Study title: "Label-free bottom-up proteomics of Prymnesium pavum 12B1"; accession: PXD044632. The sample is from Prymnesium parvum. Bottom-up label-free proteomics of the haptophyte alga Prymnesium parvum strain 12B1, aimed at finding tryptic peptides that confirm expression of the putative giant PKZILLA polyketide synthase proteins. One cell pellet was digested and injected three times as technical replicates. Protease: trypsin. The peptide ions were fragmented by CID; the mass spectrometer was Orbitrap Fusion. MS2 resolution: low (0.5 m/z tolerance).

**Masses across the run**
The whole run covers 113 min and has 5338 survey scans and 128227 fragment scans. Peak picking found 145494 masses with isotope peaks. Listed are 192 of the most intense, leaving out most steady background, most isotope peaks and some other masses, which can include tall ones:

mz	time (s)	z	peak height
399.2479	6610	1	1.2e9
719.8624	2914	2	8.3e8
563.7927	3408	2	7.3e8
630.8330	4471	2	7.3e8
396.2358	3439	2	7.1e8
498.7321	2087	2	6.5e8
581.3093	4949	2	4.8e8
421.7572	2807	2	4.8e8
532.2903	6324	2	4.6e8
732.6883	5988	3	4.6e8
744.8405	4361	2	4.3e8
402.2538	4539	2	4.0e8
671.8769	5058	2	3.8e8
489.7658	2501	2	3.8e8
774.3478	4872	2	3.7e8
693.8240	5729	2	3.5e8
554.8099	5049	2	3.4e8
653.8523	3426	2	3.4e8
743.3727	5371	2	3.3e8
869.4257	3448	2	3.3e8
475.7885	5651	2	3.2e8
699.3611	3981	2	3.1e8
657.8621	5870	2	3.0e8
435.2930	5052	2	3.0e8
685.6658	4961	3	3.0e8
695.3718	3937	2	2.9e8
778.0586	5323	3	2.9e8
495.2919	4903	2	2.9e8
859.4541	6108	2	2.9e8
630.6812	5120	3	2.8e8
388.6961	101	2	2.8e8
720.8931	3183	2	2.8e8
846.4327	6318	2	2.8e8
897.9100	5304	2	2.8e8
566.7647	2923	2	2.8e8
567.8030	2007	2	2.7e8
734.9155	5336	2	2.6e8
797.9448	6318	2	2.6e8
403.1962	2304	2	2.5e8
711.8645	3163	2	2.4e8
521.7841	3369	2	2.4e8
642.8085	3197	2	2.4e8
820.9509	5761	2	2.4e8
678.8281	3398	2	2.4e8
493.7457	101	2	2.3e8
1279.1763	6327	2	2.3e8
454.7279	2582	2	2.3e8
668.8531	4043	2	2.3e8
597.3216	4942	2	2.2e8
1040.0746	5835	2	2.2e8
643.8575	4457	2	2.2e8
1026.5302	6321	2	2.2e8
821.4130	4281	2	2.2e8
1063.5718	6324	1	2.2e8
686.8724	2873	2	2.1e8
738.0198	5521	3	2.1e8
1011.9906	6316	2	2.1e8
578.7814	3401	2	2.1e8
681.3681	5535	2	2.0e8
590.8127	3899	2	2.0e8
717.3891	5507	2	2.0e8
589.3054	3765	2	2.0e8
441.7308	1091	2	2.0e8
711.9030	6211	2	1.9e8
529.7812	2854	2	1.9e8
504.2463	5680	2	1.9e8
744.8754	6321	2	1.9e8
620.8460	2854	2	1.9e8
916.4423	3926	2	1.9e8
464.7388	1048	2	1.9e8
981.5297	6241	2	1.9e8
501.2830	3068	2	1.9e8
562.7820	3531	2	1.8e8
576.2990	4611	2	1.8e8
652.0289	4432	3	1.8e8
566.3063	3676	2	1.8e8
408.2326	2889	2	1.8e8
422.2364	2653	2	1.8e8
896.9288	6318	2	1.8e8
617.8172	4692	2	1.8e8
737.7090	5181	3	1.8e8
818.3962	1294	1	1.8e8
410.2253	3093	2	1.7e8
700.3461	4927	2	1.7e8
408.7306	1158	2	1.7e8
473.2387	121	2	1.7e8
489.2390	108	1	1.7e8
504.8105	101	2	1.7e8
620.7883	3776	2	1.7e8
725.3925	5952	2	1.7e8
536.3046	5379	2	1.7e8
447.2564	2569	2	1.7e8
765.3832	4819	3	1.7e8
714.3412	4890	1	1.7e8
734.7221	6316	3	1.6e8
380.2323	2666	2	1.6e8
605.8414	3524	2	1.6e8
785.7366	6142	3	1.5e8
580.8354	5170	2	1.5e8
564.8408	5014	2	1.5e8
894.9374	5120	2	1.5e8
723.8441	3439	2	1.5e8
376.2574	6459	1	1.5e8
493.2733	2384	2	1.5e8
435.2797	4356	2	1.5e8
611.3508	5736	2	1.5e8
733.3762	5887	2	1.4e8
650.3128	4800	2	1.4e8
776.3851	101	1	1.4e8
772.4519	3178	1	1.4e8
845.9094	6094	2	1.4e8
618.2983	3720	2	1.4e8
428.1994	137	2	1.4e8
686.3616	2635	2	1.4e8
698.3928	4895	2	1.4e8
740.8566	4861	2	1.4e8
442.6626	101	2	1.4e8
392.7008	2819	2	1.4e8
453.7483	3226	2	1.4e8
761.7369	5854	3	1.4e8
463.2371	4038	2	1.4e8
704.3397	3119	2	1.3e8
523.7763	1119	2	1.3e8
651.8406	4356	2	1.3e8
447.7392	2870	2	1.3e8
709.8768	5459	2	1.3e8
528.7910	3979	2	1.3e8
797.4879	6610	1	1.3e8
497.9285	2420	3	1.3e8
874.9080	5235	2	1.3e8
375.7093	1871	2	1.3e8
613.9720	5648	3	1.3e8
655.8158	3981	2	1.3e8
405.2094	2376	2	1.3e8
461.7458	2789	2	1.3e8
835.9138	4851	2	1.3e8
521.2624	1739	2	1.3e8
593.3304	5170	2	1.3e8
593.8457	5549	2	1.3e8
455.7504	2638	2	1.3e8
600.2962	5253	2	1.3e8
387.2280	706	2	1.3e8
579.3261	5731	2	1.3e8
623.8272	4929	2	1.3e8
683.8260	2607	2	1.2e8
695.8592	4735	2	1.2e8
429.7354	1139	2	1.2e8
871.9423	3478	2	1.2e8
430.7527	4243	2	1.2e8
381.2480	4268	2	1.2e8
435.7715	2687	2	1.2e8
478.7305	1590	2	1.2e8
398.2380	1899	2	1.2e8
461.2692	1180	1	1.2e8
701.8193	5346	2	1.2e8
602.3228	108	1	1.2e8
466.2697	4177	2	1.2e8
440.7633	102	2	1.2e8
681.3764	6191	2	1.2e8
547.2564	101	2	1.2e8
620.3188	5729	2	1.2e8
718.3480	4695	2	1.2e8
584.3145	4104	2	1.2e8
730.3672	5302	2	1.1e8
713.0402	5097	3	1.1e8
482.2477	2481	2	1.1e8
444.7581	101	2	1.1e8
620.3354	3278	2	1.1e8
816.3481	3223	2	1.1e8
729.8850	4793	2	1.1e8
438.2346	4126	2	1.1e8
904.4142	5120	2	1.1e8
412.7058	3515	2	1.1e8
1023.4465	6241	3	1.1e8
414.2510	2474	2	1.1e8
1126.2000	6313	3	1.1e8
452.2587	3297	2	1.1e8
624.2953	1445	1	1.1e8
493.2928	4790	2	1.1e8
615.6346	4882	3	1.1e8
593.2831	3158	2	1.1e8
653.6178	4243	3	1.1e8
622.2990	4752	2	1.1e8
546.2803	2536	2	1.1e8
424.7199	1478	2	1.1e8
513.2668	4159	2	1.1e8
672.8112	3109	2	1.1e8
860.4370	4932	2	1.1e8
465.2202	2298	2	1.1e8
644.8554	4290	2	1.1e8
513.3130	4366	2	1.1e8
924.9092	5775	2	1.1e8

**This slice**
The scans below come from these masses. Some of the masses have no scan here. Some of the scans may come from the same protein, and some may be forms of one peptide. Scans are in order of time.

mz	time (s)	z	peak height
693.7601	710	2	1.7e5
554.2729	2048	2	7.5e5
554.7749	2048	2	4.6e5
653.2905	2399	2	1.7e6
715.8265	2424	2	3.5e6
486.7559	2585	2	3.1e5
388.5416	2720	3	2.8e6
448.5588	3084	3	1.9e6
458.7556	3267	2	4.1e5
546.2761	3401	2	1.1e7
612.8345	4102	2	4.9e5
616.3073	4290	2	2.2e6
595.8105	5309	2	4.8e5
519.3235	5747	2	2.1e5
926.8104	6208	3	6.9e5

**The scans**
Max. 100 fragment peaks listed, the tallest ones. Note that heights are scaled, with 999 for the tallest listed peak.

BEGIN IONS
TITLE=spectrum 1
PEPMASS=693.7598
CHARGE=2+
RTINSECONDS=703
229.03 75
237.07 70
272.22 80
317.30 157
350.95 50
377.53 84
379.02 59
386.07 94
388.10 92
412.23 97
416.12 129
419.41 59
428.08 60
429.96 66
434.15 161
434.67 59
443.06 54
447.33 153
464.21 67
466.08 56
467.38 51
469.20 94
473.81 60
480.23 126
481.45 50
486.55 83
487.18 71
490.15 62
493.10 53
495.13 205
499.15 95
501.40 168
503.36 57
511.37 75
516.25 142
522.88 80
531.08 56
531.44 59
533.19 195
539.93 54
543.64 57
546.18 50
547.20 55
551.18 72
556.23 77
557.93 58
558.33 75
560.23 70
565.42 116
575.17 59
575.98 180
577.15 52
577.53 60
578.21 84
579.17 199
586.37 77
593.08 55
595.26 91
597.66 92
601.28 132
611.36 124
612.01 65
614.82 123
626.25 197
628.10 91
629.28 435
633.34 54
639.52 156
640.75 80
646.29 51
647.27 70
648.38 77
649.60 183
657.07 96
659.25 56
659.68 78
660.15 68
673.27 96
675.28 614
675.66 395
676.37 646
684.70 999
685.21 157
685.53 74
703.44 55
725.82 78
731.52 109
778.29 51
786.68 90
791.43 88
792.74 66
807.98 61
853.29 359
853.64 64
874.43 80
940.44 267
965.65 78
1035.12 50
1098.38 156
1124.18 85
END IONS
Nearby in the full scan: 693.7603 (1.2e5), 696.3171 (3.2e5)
Proposed sequence: QC(+57.02)GTSC(+57.02)C(+57.02)TDAAR (99%)
Protein: BIG2 domain-containing protein (AB1Y20_000466, A0AB34K5W1)
Annotation: 272.22 [b2-17], 317.30 [y3], 447.33 [b4], 516.25 [b5-18 or y5-17], 533.19 [y5], 676.37 [b6-18 or y6-17], 684.70 [p-18^2], 853.29 [y7], 940.44 [y8], 1098.38 [y10]

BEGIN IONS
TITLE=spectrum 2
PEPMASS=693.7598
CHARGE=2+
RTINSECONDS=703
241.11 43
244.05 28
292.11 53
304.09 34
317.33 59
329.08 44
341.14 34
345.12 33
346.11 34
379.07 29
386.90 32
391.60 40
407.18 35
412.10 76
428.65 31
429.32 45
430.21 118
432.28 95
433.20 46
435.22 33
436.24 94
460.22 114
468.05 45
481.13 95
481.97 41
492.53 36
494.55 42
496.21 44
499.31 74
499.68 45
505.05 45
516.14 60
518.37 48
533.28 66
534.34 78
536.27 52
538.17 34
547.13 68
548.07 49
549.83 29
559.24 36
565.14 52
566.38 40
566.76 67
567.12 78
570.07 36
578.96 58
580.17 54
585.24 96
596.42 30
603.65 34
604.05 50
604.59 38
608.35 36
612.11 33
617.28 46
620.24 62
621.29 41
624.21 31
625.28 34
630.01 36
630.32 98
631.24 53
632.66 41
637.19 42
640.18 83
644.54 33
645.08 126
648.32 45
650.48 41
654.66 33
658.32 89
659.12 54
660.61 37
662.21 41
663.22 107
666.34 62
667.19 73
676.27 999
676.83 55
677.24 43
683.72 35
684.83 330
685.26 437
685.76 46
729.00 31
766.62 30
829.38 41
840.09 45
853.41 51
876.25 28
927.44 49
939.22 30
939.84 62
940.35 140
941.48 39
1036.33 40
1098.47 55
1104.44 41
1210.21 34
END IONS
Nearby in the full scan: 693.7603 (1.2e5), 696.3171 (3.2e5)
The same precursor as scan 1 and at about the same time. The peaks in common include scan 1's y3, y5, y7, y8 and y10.
Proposed sequence: QC(+57.02)GTSC(+57.02)C(+57.02)TDAAR (99%)
Protein: BIG2 domain-containing protein (AB1Y20_000466, A0AB34K5W1)
Annotation: 317.33 [y3], 329.08 [b3-17], 346.11 [b3], 430.21 [b4-17], 432.28 [y4], 533.28 [y5], 534.34 [b5], 676.27 [b6-18 or y6-17], 684.83 [p-18^2], 853.41 [y7], 940.35 [y8], 941.48 [y8 13C], 1098.47 [y10]

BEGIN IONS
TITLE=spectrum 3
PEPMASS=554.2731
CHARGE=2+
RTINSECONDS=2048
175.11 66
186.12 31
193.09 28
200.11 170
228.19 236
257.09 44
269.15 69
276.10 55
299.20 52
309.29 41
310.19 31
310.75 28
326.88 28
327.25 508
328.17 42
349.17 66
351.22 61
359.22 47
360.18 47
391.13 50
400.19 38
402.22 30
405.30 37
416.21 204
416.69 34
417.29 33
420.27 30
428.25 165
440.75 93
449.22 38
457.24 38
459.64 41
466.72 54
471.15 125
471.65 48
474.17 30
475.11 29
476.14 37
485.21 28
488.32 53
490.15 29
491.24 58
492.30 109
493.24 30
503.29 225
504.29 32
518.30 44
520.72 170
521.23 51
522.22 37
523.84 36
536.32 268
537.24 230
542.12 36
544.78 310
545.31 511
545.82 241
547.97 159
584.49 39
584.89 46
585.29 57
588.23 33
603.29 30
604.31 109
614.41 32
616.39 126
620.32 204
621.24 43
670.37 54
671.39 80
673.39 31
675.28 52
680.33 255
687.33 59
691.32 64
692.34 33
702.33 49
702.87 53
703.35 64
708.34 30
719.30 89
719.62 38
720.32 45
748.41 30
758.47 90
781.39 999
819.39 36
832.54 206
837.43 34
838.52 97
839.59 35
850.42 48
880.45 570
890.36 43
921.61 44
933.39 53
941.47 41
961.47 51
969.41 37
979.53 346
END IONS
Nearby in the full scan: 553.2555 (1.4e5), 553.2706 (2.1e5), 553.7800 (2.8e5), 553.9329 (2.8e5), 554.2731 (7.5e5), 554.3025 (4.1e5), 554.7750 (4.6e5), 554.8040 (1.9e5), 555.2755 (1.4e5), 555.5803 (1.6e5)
Proposed sequence: NLVTGAM(+15.99)ETR (98%)
Protein: Peptidyl-prolyl cis-trans isomerase (AB1Y20_010968, A0AB34ILJ8)
Annotation: 175.11 [y1], 200.11 [a2], 228.19 [b2], 299.20 [a3], 309.29 [b3-18], 327.25 [b3], 405.30 [y3], 428.25 [b4], 440.75 [y8^2], 485.21 [b5], 545.31 [p-18^2], 680.33 [y6], 703.35 [b7], 781.39 [y7], 832.54 [b8], 880.45 [y8], 933.39 [b9]

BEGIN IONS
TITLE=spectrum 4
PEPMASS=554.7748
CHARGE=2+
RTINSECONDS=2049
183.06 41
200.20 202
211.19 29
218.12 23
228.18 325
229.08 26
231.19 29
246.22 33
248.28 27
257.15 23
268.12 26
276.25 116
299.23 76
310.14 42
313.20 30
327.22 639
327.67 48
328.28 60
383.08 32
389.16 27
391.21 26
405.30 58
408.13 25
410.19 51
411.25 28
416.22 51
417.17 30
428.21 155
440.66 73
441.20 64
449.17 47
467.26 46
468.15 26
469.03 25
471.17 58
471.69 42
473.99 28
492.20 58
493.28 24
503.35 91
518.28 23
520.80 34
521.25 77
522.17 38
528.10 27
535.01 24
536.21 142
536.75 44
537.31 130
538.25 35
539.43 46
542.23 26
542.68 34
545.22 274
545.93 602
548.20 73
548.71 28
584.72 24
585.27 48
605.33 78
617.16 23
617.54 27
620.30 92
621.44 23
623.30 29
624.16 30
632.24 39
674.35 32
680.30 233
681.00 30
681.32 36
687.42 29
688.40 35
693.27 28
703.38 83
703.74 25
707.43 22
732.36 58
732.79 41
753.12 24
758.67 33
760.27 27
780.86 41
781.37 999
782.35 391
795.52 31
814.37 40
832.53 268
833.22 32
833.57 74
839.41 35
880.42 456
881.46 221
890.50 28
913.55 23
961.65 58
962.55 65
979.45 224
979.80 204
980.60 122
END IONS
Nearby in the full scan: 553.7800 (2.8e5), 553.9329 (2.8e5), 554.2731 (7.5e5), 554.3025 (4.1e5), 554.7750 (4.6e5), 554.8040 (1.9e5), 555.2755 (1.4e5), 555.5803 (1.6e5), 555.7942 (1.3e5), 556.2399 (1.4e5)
Proposed sequence: NLVTGAM(+15.99)ETR as its M+1 isotope (99%)
Protein: Peptidyl-prolyl cis-trans isomerase (AB1Y20_010968, A0AB34ILJ8)
Annotation: 200.20 [a2], 211.19 [b2-17], 228.18 [b2], 276.25 [y2], 299.23 [a3], 310.14 [b3-17], 327.22 [b3], 405.30 [y3], 410.19 [b4-18], 428.21 [b4], 467.26 [b5-18], 545.22 [p-18^2], 605.33 [y5-18], 623.30 [y5], 680.30 [y6], 703.38 [b7], 781.37 [y7], 782.35 [y7 13C], 814.37 [b8-18], 832.53 [b8], 880.42 [y8], 881.46 [y8 13C]

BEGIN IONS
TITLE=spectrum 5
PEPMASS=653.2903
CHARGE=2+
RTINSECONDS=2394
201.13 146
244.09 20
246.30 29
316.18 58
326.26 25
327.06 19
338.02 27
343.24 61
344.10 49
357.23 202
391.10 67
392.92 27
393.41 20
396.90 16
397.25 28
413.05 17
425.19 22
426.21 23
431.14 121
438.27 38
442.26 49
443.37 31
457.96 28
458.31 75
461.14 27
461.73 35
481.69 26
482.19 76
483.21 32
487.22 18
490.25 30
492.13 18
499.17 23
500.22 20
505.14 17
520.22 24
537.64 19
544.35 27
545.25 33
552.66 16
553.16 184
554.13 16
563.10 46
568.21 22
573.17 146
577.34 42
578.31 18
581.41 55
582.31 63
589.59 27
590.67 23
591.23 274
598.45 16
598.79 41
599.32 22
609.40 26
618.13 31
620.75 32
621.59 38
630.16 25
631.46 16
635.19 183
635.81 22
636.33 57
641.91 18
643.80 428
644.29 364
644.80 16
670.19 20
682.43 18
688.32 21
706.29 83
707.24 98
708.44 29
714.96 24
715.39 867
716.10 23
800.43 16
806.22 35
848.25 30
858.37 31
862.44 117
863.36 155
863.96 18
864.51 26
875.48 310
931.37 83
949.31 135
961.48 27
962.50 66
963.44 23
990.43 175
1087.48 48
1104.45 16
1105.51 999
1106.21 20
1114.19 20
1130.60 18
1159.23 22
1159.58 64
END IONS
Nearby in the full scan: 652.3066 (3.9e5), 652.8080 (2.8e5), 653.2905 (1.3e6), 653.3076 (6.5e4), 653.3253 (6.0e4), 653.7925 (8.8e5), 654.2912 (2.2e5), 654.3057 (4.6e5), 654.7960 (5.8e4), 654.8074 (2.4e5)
Proposed sequence: TVDDC(+57.02)PC(+57.02)TPIK (99%)
Protein: Peptidyl-prolyl cis-trans isomerase (AB1Y20_010968, A0AB34ILJ8)
Annotation: 201.13 [b2], 316.18 [b3], 357.23 [y3], 431.14 [b4], 458.31 [y4], 553.16 [y9^2], 573.17 [b5-18], 591.23 [b5], 643.80 [p-18^2], 670.19 [b6-18], 688.32 [b6], 715.39 [y6], 848.25 [b7], 858.37 [y7-17], 875.48 [y7], 931.37 [b8-18], 949.31 [b8], 990.43 [y8], 1087.48 [y9-18], 1105.51 [y9], 1159.58 [b10]

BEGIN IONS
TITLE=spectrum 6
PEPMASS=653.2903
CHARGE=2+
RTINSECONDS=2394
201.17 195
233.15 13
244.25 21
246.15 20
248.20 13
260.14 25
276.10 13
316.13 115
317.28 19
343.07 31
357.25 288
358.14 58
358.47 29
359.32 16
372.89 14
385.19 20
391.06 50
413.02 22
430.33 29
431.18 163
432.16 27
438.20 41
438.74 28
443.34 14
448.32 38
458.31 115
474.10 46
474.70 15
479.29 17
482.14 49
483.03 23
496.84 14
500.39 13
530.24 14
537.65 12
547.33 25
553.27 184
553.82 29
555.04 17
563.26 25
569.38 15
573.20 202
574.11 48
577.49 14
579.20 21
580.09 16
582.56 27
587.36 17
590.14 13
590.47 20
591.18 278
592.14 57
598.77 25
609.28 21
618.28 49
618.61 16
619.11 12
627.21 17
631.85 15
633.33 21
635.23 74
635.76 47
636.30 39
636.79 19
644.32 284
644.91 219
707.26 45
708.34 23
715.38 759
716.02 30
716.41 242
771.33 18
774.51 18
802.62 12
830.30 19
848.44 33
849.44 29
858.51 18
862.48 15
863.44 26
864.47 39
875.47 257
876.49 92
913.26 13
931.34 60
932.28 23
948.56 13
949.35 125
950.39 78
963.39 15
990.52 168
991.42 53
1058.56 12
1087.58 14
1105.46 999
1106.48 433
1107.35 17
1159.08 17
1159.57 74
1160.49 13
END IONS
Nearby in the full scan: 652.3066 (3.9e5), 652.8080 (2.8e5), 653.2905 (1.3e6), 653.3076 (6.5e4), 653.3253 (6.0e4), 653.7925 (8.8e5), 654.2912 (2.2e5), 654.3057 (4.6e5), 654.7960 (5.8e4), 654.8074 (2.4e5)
The same precursor as scan 5 and at about the same time. Shared peaks include that scan's b10, y3, y4, y6, y7, y8, y9 and y9^2.
Proposed sequence: TVDDC(+57.02)PC(+57.02)TPIK (99%)
Protein: Peptidyl-prolyl cis-trans isomerase (AB1Y20_010968, A0AB34ILJ8)
Annotation: 201.17 [b2], 260.14 [y2], 316.13 [b3], 357.25 [y3], 358.14 [y3 13C], 431.18 [b4], 432.16 [b4 13C], 438.20 [y7^2], 458.31 [y4], 553.27 [y9^2], 563.26 [a5], 573.20 [b5-18], 574.11 [b5-18 13C], 591.18 [b5], 592.14 [b5 13C], 618.28 [y5], 644.32 [p-18^2], 715.38 [y6], 848.44 [b7], 875.47 [y7], 876.49 [y7 13C], 931.34 [b8-18], 932.28 [b8-18 13C], 949.35 [b8], 950.39 [b8 13C], 990.52 [y8], 991.42 [y8 13C], 1105.46 [y9], 1106.48 [y9 13C], 1159.57 [b10], 1160.49 [b10 13C]

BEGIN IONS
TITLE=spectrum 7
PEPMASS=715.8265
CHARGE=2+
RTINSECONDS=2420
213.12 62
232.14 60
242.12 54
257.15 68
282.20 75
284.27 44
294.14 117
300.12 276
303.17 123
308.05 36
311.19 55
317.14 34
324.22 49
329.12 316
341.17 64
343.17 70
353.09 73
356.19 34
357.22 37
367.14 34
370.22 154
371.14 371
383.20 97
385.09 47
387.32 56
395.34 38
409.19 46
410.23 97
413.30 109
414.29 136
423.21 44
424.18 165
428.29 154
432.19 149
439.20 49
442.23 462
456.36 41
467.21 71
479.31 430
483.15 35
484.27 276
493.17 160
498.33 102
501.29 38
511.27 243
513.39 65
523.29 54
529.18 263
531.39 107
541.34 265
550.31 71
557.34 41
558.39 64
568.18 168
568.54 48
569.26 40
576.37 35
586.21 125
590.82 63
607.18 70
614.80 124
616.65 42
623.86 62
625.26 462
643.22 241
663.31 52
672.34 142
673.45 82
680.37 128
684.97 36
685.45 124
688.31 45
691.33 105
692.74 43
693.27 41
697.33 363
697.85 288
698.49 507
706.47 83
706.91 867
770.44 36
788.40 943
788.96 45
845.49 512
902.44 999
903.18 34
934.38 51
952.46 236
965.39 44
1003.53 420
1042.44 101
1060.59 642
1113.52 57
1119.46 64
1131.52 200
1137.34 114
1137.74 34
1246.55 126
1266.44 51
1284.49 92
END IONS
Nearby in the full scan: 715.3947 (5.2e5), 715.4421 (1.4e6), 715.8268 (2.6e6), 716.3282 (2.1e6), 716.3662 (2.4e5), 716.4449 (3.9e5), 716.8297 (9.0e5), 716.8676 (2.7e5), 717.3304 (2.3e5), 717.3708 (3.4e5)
Proposed sequence: SPDAGTGGPPDGQFK (99%)
Protein: Peptidyl-prolyl cis-trans isomerase (AB1Y20_010968, A0AB34ILJ8)
Annotation: 282.20 [b3-18], 294.14 [y2], 300.12 [b3], 343.17 [a4], 353.09 [b4-18], 371.14 [b4], 410.23 [b5-18], 423.21 [y8^2], 428.29 [b5], 479.31 [y4], 501.29 [a6], 511.27 [b6-18], 529.18 [b6], 568.18 [b7-18], 576.37 [y5-18], 586.21 [b7], 614.80 [y13-18^2], 623.86 [y13^2], 625.26 [b8-18], 643.22 [b8], 672.34 [y14^2], 691.33 [y6], 706.91 [p-18^2], 770.44 [y7-18], 788.40 [y7], 845.49 [y8], 902.44 [y9], 934.38 [b11-18], 952.46 [b11], 1003.53 [y10], 1042.44 [y11-18], 1060.59 [y11], 1113.52 [y12-18], 1119.46 [b13-18], 1131.52 [y12], 1137.34 [b13], 1246.55 [y13], 1266.44 [b14-18], 1284.49 [b14]

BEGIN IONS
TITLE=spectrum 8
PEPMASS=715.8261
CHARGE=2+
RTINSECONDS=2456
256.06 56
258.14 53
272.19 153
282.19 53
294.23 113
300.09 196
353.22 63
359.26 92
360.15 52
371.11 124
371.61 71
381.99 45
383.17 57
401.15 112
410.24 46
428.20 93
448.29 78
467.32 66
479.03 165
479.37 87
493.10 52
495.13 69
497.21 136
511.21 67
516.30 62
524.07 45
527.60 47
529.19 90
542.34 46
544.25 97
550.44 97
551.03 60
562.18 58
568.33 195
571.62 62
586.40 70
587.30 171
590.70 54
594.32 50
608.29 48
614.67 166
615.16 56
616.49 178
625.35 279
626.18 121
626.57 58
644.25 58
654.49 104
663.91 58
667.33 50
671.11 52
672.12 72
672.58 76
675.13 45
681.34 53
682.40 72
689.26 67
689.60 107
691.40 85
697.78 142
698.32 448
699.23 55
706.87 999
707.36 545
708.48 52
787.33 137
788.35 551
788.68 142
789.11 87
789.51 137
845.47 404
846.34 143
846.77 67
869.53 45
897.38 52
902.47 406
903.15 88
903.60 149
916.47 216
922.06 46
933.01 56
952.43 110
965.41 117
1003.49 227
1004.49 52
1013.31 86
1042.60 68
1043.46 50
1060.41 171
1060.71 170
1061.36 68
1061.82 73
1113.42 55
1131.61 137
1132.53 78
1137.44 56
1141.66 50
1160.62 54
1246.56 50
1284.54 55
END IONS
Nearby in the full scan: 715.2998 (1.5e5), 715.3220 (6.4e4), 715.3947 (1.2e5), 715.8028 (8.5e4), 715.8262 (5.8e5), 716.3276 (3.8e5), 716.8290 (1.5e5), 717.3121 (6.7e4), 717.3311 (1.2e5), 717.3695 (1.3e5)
Same precursor as scan 7. Recurring here: that scan's y6, y7, y8, y9, y10, y11, y12 and y13.
Proposed sequence: SPDAGTGGPPDGQFK (99%)
Protein: Peptidyl-prolyl cis-trans isomerase (AB1Y20_010968, A0AB34ILJ8)
Annotation: 272.19 [a3], 282.19 [b3-18], 294.23 [y2], 300.09 [b3], 353.22 [b4-18], 371.11 [b4], 410.24 [b5-18], 428.20 [b5], 479.03 [y4], 511.21 [b6-18], 529.19 [b6], 568.33 [b7-18], 586.40 [b7], 594.32 [y5], 625.35 [b8-18], 626.18 [b8-18 13C], 691.40 [y6], 706.87 [p-18^2], 788.35 [y7], 845.47 [y8], 846.34 [y8 13C], 902.47 [y9], 952.43 [b11], 1003.49 [y10], 1004.49 [y10 13C], 1042.60 [y11-18], 1060.41 [y11], 1131.61 [y12], 1132.53 [y12 13C], 1137.44 [b13], 1246.56 [y13], 1284.54 [b14]

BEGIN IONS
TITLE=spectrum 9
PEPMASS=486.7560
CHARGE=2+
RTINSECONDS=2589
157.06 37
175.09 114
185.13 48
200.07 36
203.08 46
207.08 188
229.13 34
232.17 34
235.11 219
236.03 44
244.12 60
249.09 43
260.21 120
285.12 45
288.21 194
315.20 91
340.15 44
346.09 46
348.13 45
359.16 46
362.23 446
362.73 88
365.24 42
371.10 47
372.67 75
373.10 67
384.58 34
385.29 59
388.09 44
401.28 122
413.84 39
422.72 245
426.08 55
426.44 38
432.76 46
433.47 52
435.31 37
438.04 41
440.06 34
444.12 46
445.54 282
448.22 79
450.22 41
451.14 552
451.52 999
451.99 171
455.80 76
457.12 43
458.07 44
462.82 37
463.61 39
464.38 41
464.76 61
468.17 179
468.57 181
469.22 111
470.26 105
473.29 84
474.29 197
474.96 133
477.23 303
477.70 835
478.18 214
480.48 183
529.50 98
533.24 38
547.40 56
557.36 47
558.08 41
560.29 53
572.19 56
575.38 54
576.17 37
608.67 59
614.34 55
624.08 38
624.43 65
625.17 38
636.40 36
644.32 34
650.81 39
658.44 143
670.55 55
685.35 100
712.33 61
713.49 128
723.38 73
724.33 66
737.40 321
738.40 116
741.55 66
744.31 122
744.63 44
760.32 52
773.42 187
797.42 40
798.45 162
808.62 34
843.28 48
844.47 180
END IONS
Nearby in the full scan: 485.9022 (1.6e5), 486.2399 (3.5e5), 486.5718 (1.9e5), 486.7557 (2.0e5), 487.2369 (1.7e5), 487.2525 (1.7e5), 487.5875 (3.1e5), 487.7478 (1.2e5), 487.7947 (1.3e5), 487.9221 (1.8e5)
Proposed sequence: GAADEQLLR (99%)
Protein: BIG2 domain-containing protein (AB1Y20_000466, A0AB34K5W1)
Annotation: 175.09 [y1], 200.07 [b3], 288.21 [y2], 315.20 [b4], 401.28 [y3], 422.72 [y7^2], 444.12 [b5], 477.70 [p-18^2], 529.50 [y4], 572.19 [b6], 658.44 [y5], 685.35 [b7], 773.42 [y6], 798.45 [b8], 844.47 [y7]

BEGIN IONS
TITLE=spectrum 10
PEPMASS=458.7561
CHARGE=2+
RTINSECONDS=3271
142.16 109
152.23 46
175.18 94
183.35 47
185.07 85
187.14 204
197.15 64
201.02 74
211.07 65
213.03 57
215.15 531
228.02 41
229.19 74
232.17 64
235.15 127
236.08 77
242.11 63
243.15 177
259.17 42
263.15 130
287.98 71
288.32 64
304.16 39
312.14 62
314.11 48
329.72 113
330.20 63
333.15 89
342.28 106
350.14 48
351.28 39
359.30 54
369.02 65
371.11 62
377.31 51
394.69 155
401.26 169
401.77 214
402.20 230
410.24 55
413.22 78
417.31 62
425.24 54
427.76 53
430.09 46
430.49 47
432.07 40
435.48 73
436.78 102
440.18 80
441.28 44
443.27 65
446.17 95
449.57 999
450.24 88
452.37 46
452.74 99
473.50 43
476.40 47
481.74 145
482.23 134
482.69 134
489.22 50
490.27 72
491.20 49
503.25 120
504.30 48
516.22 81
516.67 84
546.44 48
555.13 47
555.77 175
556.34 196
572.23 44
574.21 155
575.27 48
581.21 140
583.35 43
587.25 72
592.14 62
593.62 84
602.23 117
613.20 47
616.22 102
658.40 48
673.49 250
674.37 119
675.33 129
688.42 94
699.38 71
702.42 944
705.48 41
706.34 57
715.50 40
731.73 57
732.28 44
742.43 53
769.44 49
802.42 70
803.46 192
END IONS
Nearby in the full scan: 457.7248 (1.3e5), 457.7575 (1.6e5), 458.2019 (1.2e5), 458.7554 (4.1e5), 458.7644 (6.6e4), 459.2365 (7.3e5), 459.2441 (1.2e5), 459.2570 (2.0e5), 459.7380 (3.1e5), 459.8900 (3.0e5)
Proposed sequence: ITDADLIR (99%)
Protein: CSC1/OSCA1-like 7TM region domain-containing protein (AB1Y20_001895, A0AB34J7J1)
Annotation: 175.18 [y1], 187.14 [a2], 197.15 [b2-18], 215.15 [b2], 288.32 [y2], 312.14 [b3-18], 330.20 [b3], 401.26 [b4 or y3], 449.57 [p-18^2], 516.22 [b5], 702.42 [y6], 742.43 [b7], 803.46 [y7]

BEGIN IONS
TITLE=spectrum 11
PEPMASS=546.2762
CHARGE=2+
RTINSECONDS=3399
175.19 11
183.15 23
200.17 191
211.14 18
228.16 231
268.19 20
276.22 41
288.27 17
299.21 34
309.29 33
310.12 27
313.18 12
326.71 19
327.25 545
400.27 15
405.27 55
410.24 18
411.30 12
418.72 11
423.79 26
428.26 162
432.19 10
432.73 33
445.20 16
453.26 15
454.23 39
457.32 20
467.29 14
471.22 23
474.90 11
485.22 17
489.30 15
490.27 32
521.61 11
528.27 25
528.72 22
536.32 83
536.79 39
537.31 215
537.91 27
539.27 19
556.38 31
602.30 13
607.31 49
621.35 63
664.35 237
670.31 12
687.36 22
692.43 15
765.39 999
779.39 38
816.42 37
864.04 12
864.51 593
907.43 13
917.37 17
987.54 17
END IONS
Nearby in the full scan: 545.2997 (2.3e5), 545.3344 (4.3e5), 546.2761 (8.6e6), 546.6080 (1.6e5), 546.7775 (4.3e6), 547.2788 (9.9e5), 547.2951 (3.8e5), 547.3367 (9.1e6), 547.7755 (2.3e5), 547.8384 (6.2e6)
Compared with scan 3, the neutral mass is about 15.99 Da lighter. Shared peaks include scan 3's b2, b3, b4, y1 and y3. Shifted by that mass: scan 3's b7 to 687.36, b8 to 816.42, y6 to 664.35, y7 to 765.39, y8 to 864.51.
Proposed sequence: NLVTGAMETR (99%)
Protein: Peptidyl-prolyl cis-trans isomerase (AB1Y20_010968, A0AB34ILJ8)
Annotation: 175.19 [y1], 200.17 [a2], 228.16 [b2], 276.22 [y2], 299.21 [a3], 309.29 [b3-18], 327.25 [b3], 405.27 [y3], 423.79 [y8-18^2], 428.26 [b4], 432.73 [y8^2], 528.27 [a6], 536.32 [y4], 537.31 [p-18^2], 556.38 [b6], 607.31 [y5], 664.35 [y6], 687.36 [b7], 765.39 [y7], 816.42 [b8], 864.51 [y8]

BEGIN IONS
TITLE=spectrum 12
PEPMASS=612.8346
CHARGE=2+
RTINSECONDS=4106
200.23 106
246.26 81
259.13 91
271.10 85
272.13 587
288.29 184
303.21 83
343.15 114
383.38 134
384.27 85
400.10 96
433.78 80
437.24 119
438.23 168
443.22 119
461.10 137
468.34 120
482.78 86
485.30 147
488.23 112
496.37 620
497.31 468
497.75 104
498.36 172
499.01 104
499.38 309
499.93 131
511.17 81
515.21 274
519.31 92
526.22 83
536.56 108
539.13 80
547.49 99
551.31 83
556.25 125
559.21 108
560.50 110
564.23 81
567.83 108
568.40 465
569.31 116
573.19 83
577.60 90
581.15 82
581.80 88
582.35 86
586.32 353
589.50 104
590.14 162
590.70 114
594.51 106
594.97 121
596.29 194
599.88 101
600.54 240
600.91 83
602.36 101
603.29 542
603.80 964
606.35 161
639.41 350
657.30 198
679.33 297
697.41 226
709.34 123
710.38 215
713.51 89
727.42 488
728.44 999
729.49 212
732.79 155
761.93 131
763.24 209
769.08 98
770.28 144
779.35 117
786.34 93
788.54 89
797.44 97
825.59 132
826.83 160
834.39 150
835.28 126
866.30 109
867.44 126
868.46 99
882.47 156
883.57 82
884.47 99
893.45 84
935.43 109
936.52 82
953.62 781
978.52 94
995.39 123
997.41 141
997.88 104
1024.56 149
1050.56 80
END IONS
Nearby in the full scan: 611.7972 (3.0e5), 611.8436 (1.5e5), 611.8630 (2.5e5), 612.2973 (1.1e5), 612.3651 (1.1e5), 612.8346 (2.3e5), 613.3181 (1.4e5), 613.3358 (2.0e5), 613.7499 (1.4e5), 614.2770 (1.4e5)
Proposed sequence: GAALAALAADGAPR (99%)
Protein: HEAT repeat-containing protein 1 (AB1Y20_011697, A0AB34IH33)
Annotation: 200.23 [b3], 272.13 [y2], 343.15 [y3], 384.27 [b5], 437.24 [b6-18], 515.21 [y5], 568.40 [b7], 586.32 [y6], 603.80 [p-18^2], 639.41 [b8], 657.30 [y7], 710.38 [b9], 882.47 [b11], 883.57 [b11 13C], 953.62 [b12], 1050.56 [b13]

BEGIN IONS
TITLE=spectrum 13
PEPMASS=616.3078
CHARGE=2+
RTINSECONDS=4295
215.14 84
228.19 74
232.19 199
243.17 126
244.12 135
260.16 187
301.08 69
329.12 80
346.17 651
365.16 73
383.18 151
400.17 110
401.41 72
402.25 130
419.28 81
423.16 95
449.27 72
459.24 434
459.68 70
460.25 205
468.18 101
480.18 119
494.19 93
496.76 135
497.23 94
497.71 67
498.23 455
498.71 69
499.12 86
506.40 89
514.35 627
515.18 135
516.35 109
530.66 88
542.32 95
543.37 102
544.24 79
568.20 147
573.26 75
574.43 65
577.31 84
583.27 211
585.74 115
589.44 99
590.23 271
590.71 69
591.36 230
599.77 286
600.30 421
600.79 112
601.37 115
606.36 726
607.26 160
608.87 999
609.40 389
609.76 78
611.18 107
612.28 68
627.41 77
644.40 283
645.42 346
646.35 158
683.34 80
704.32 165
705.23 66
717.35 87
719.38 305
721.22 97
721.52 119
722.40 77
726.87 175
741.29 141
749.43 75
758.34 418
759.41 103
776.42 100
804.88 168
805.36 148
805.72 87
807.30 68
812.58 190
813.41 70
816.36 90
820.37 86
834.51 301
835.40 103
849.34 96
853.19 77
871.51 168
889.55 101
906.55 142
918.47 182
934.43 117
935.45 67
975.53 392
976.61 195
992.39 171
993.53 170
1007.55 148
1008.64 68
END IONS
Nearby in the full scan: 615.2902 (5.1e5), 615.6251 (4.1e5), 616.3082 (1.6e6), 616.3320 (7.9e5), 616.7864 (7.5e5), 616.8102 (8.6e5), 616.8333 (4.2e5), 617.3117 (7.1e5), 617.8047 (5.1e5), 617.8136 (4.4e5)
Proposed sequence: SVGGRGAGASAEGR (30%)
Protein: Mitogen-activated protein kinase (AB1Y20_023550, A0AB34JGQ2), if the peptide is right
Annotation: 215.14 [y2-17], 232.19 [y2], 244.12 [b3], 301.08 [b4], 497.23 [b6-17], 514.35 [b6], 515.18 [b6 13C], 590.23 [y6], 871.51 [b11]

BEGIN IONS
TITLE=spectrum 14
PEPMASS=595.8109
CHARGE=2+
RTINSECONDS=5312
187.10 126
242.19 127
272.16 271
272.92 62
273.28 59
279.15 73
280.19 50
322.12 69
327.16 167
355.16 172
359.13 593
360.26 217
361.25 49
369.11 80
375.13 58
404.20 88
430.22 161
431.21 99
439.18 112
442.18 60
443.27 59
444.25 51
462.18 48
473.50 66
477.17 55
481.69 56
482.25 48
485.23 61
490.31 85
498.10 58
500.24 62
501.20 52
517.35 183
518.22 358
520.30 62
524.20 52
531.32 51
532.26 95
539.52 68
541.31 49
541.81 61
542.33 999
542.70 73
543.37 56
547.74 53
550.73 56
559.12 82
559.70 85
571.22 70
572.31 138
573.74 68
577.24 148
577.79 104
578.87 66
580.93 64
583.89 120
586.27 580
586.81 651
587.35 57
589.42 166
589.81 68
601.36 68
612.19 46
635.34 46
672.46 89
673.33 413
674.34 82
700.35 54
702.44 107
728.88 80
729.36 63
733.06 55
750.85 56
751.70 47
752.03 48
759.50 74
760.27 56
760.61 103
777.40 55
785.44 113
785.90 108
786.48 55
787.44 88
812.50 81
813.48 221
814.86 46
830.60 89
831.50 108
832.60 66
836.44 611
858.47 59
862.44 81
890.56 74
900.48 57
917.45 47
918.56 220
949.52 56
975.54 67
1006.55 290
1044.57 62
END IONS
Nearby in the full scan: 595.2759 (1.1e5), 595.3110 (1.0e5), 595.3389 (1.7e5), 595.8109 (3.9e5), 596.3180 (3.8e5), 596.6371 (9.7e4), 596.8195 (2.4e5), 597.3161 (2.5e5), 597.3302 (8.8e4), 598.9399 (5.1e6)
Proposed sequence: LAGLYTSYFR (99%)
Protein: HEAT repeat-containing protein 1 (AB1Y20_011697, A0AB34IH33)
Annotation: 242.19 [b3], 322.12 [y2], 355.16 [b4], 485.23 [y3], 490.31 [a5], 500.24 [b5-18], 518.22 [b5], 572.31 [y4], 586.81 [p-18^2], 601.36 [b6-18], 673.33 [y5], 674.34 [y5 13C], 836.44 [y6], 949.52 [y7], 1006.55 [y8]

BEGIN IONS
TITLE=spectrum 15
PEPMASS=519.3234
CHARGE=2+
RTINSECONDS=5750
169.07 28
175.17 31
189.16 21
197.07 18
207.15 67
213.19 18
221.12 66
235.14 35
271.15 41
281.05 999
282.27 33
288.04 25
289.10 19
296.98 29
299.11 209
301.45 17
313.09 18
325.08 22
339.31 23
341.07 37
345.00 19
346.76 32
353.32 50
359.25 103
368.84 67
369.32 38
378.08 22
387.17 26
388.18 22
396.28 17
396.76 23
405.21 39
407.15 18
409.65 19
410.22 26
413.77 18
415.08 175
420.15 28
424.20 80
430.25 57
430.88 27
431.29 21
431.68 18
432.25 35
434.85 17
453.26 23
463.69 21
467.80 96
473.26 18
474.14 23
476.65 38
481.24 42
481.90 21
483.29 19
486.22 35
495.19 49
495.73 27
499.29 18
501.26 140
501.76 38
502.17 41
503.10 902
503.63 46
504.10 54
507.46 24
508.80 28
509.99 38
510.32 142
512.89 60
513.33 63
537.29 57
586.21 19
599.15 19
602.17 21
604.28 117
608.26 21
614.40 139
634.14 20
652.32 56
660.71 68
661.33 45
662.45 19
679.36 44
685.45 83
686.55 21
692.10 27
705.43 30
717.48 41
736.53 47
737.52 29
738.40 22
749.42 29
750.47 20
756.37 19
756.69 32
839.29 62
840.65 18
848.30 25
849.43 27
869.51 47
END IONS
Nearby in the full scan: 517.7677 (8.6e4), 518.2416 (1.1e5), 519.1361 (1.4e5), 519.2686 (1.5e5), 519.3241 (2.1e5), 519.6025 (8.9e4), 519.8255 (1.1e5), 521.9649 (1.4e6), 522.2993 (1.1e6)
Proposed sequence: APLAALAAALR (99%)
Protein: Cytidyltransferase-like domain-containing protein (AB1Y20_008894, A0AB34JYU2)
Annotation: 169.07 [b2], 175.17 [y1], 271.15 [y2-17], 359.25 [y3], 424.20 [b5], 430.25 [y4], 501.26 [y5], 510.32 [p-18^2], 537.29 [b6], 614.40 [y6], 679.36 [b8], 685.45 [y7], 686.55 [y7 13C], 869.51 [y9]

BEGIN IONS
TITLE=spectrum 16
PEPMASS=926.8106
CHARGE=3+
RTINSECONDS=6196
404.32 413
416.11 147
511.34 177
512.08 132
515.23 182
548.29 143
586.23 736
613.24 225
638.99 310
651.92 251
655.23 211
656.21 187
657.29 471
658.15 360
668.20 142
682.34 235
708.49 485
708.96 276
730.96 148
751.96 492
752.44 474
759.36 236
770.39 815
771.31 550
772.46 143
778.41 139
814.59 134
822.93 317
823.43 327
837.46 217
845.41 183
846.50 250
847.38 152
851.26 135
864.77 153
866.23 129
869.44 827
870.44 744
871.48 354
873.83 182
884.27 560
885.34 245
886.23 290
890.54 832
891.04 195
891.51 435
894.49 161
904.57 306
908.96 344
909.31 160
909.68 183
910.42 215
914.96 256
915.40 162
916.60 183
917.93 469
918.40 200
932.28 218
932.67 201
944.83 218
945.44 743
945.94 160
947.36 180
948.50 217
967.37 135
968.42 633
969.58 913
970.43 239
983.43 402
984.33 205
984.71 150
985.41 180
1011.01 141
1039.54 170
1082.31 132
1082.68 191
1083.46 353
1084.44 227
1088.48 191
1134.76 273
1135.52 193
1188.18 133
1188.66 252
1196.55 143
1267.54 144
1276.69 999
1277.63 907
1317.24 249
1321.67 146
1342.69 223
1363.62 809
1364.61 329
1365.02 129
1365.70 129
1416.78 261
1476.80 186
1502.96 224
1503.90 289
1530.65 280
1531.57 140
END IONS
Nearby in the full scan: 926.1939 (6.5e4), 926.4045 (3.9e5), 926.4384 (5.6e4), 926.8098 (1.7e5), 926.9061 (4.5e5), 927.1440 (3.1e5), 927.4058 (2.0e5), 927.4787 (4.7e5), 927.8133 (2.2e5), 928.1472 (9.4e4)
Proposed sequence: no confident match

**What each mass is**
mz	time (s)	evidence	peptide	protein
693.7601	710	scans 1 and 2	QC(+57.02)GTSC(+57.02)C(+57.02)TDAAR	BIG2 domain-containing protein (A0AB34K5W1)
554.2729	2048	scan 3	NLVTGAM(+15.99)ETR	Peptidyl-prolyl cis-trans isomerase (A0AB34ILJ8)
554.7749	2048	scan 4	NLVTGAM(+15.99)ETR as its M+1 isotope	Peptidyl-prolyl cis-trans isomerase (A0AB34ILJ8)
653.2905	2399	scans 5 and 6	TVDDC(+57.02)PC(+57.02)TPIK	Peptidyl-prolyl cis-trans isomerase (A0AB34ILJ8)
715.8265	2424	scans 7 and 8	SPDAGTGGPPDGQFK	Peptidyl-prolyl cis-trans isomerase (A0AB34ILJ8)
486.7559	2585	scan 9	GAADEQLLR	BIG2 domain-containing protein (A0AB34K5W1)
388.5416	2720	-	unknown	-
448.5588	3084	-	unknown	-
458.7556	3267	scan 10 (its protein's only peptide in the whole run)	ITDADLIR	CSC1/OSCA1-like 7TM region domain-containing protein (A0AB34J7J1) (rests on one peptide)
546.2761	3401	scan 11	NLVTGAMETR	Peptidyl-prolyl cis-trans isomerase (A0AB34ILJ8)
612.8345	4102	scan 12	GAALAALAADGAPR	HEAT repeat-containing protein 1 (A0AB34IH33)
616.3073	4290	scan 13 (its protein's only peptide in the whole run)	SVGGRGAGASAEGR (only a guess)	Mitogen-activated protein kinase (A0AB34JGQ2), if the peptide is right (rests on one peptide)
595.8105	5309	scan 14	LAGLYTSYFR	HEAT repeat-containing protein 1 (A0AB34IH33)
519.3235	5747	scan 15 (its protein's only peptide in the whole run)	APLAALAAALR	Cytidyltransferase-like domain-containing protein (A0AB34JYU2) (rests on one peptide)
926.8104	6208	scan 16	unknown	-

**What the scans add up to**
- Scans 1, 2 and 9: 2 peptides of BIG2 domain-containing protein (AB1Y20_000466, A0AB34K5W1). These scans cover residues 380-391 and 639-647 of its 1357 residues.
- Scans 3, 4, 5, 6, 7, 8 and 11: 3 peptides of Peptidyl-prolyl cis-trans isomerase (AB1Y20_010968, A0AB34ILJ8). These scans cover residues 66-90 and 169-179 of its 234 residues.
- Scans 12 and 14: 2 peptides of HEAT repeat-containing protein 1 (AB1Y20_011697, A0AB34IH33). These scans cover residues 555-568 and 2045-2054 of its 2264 residues.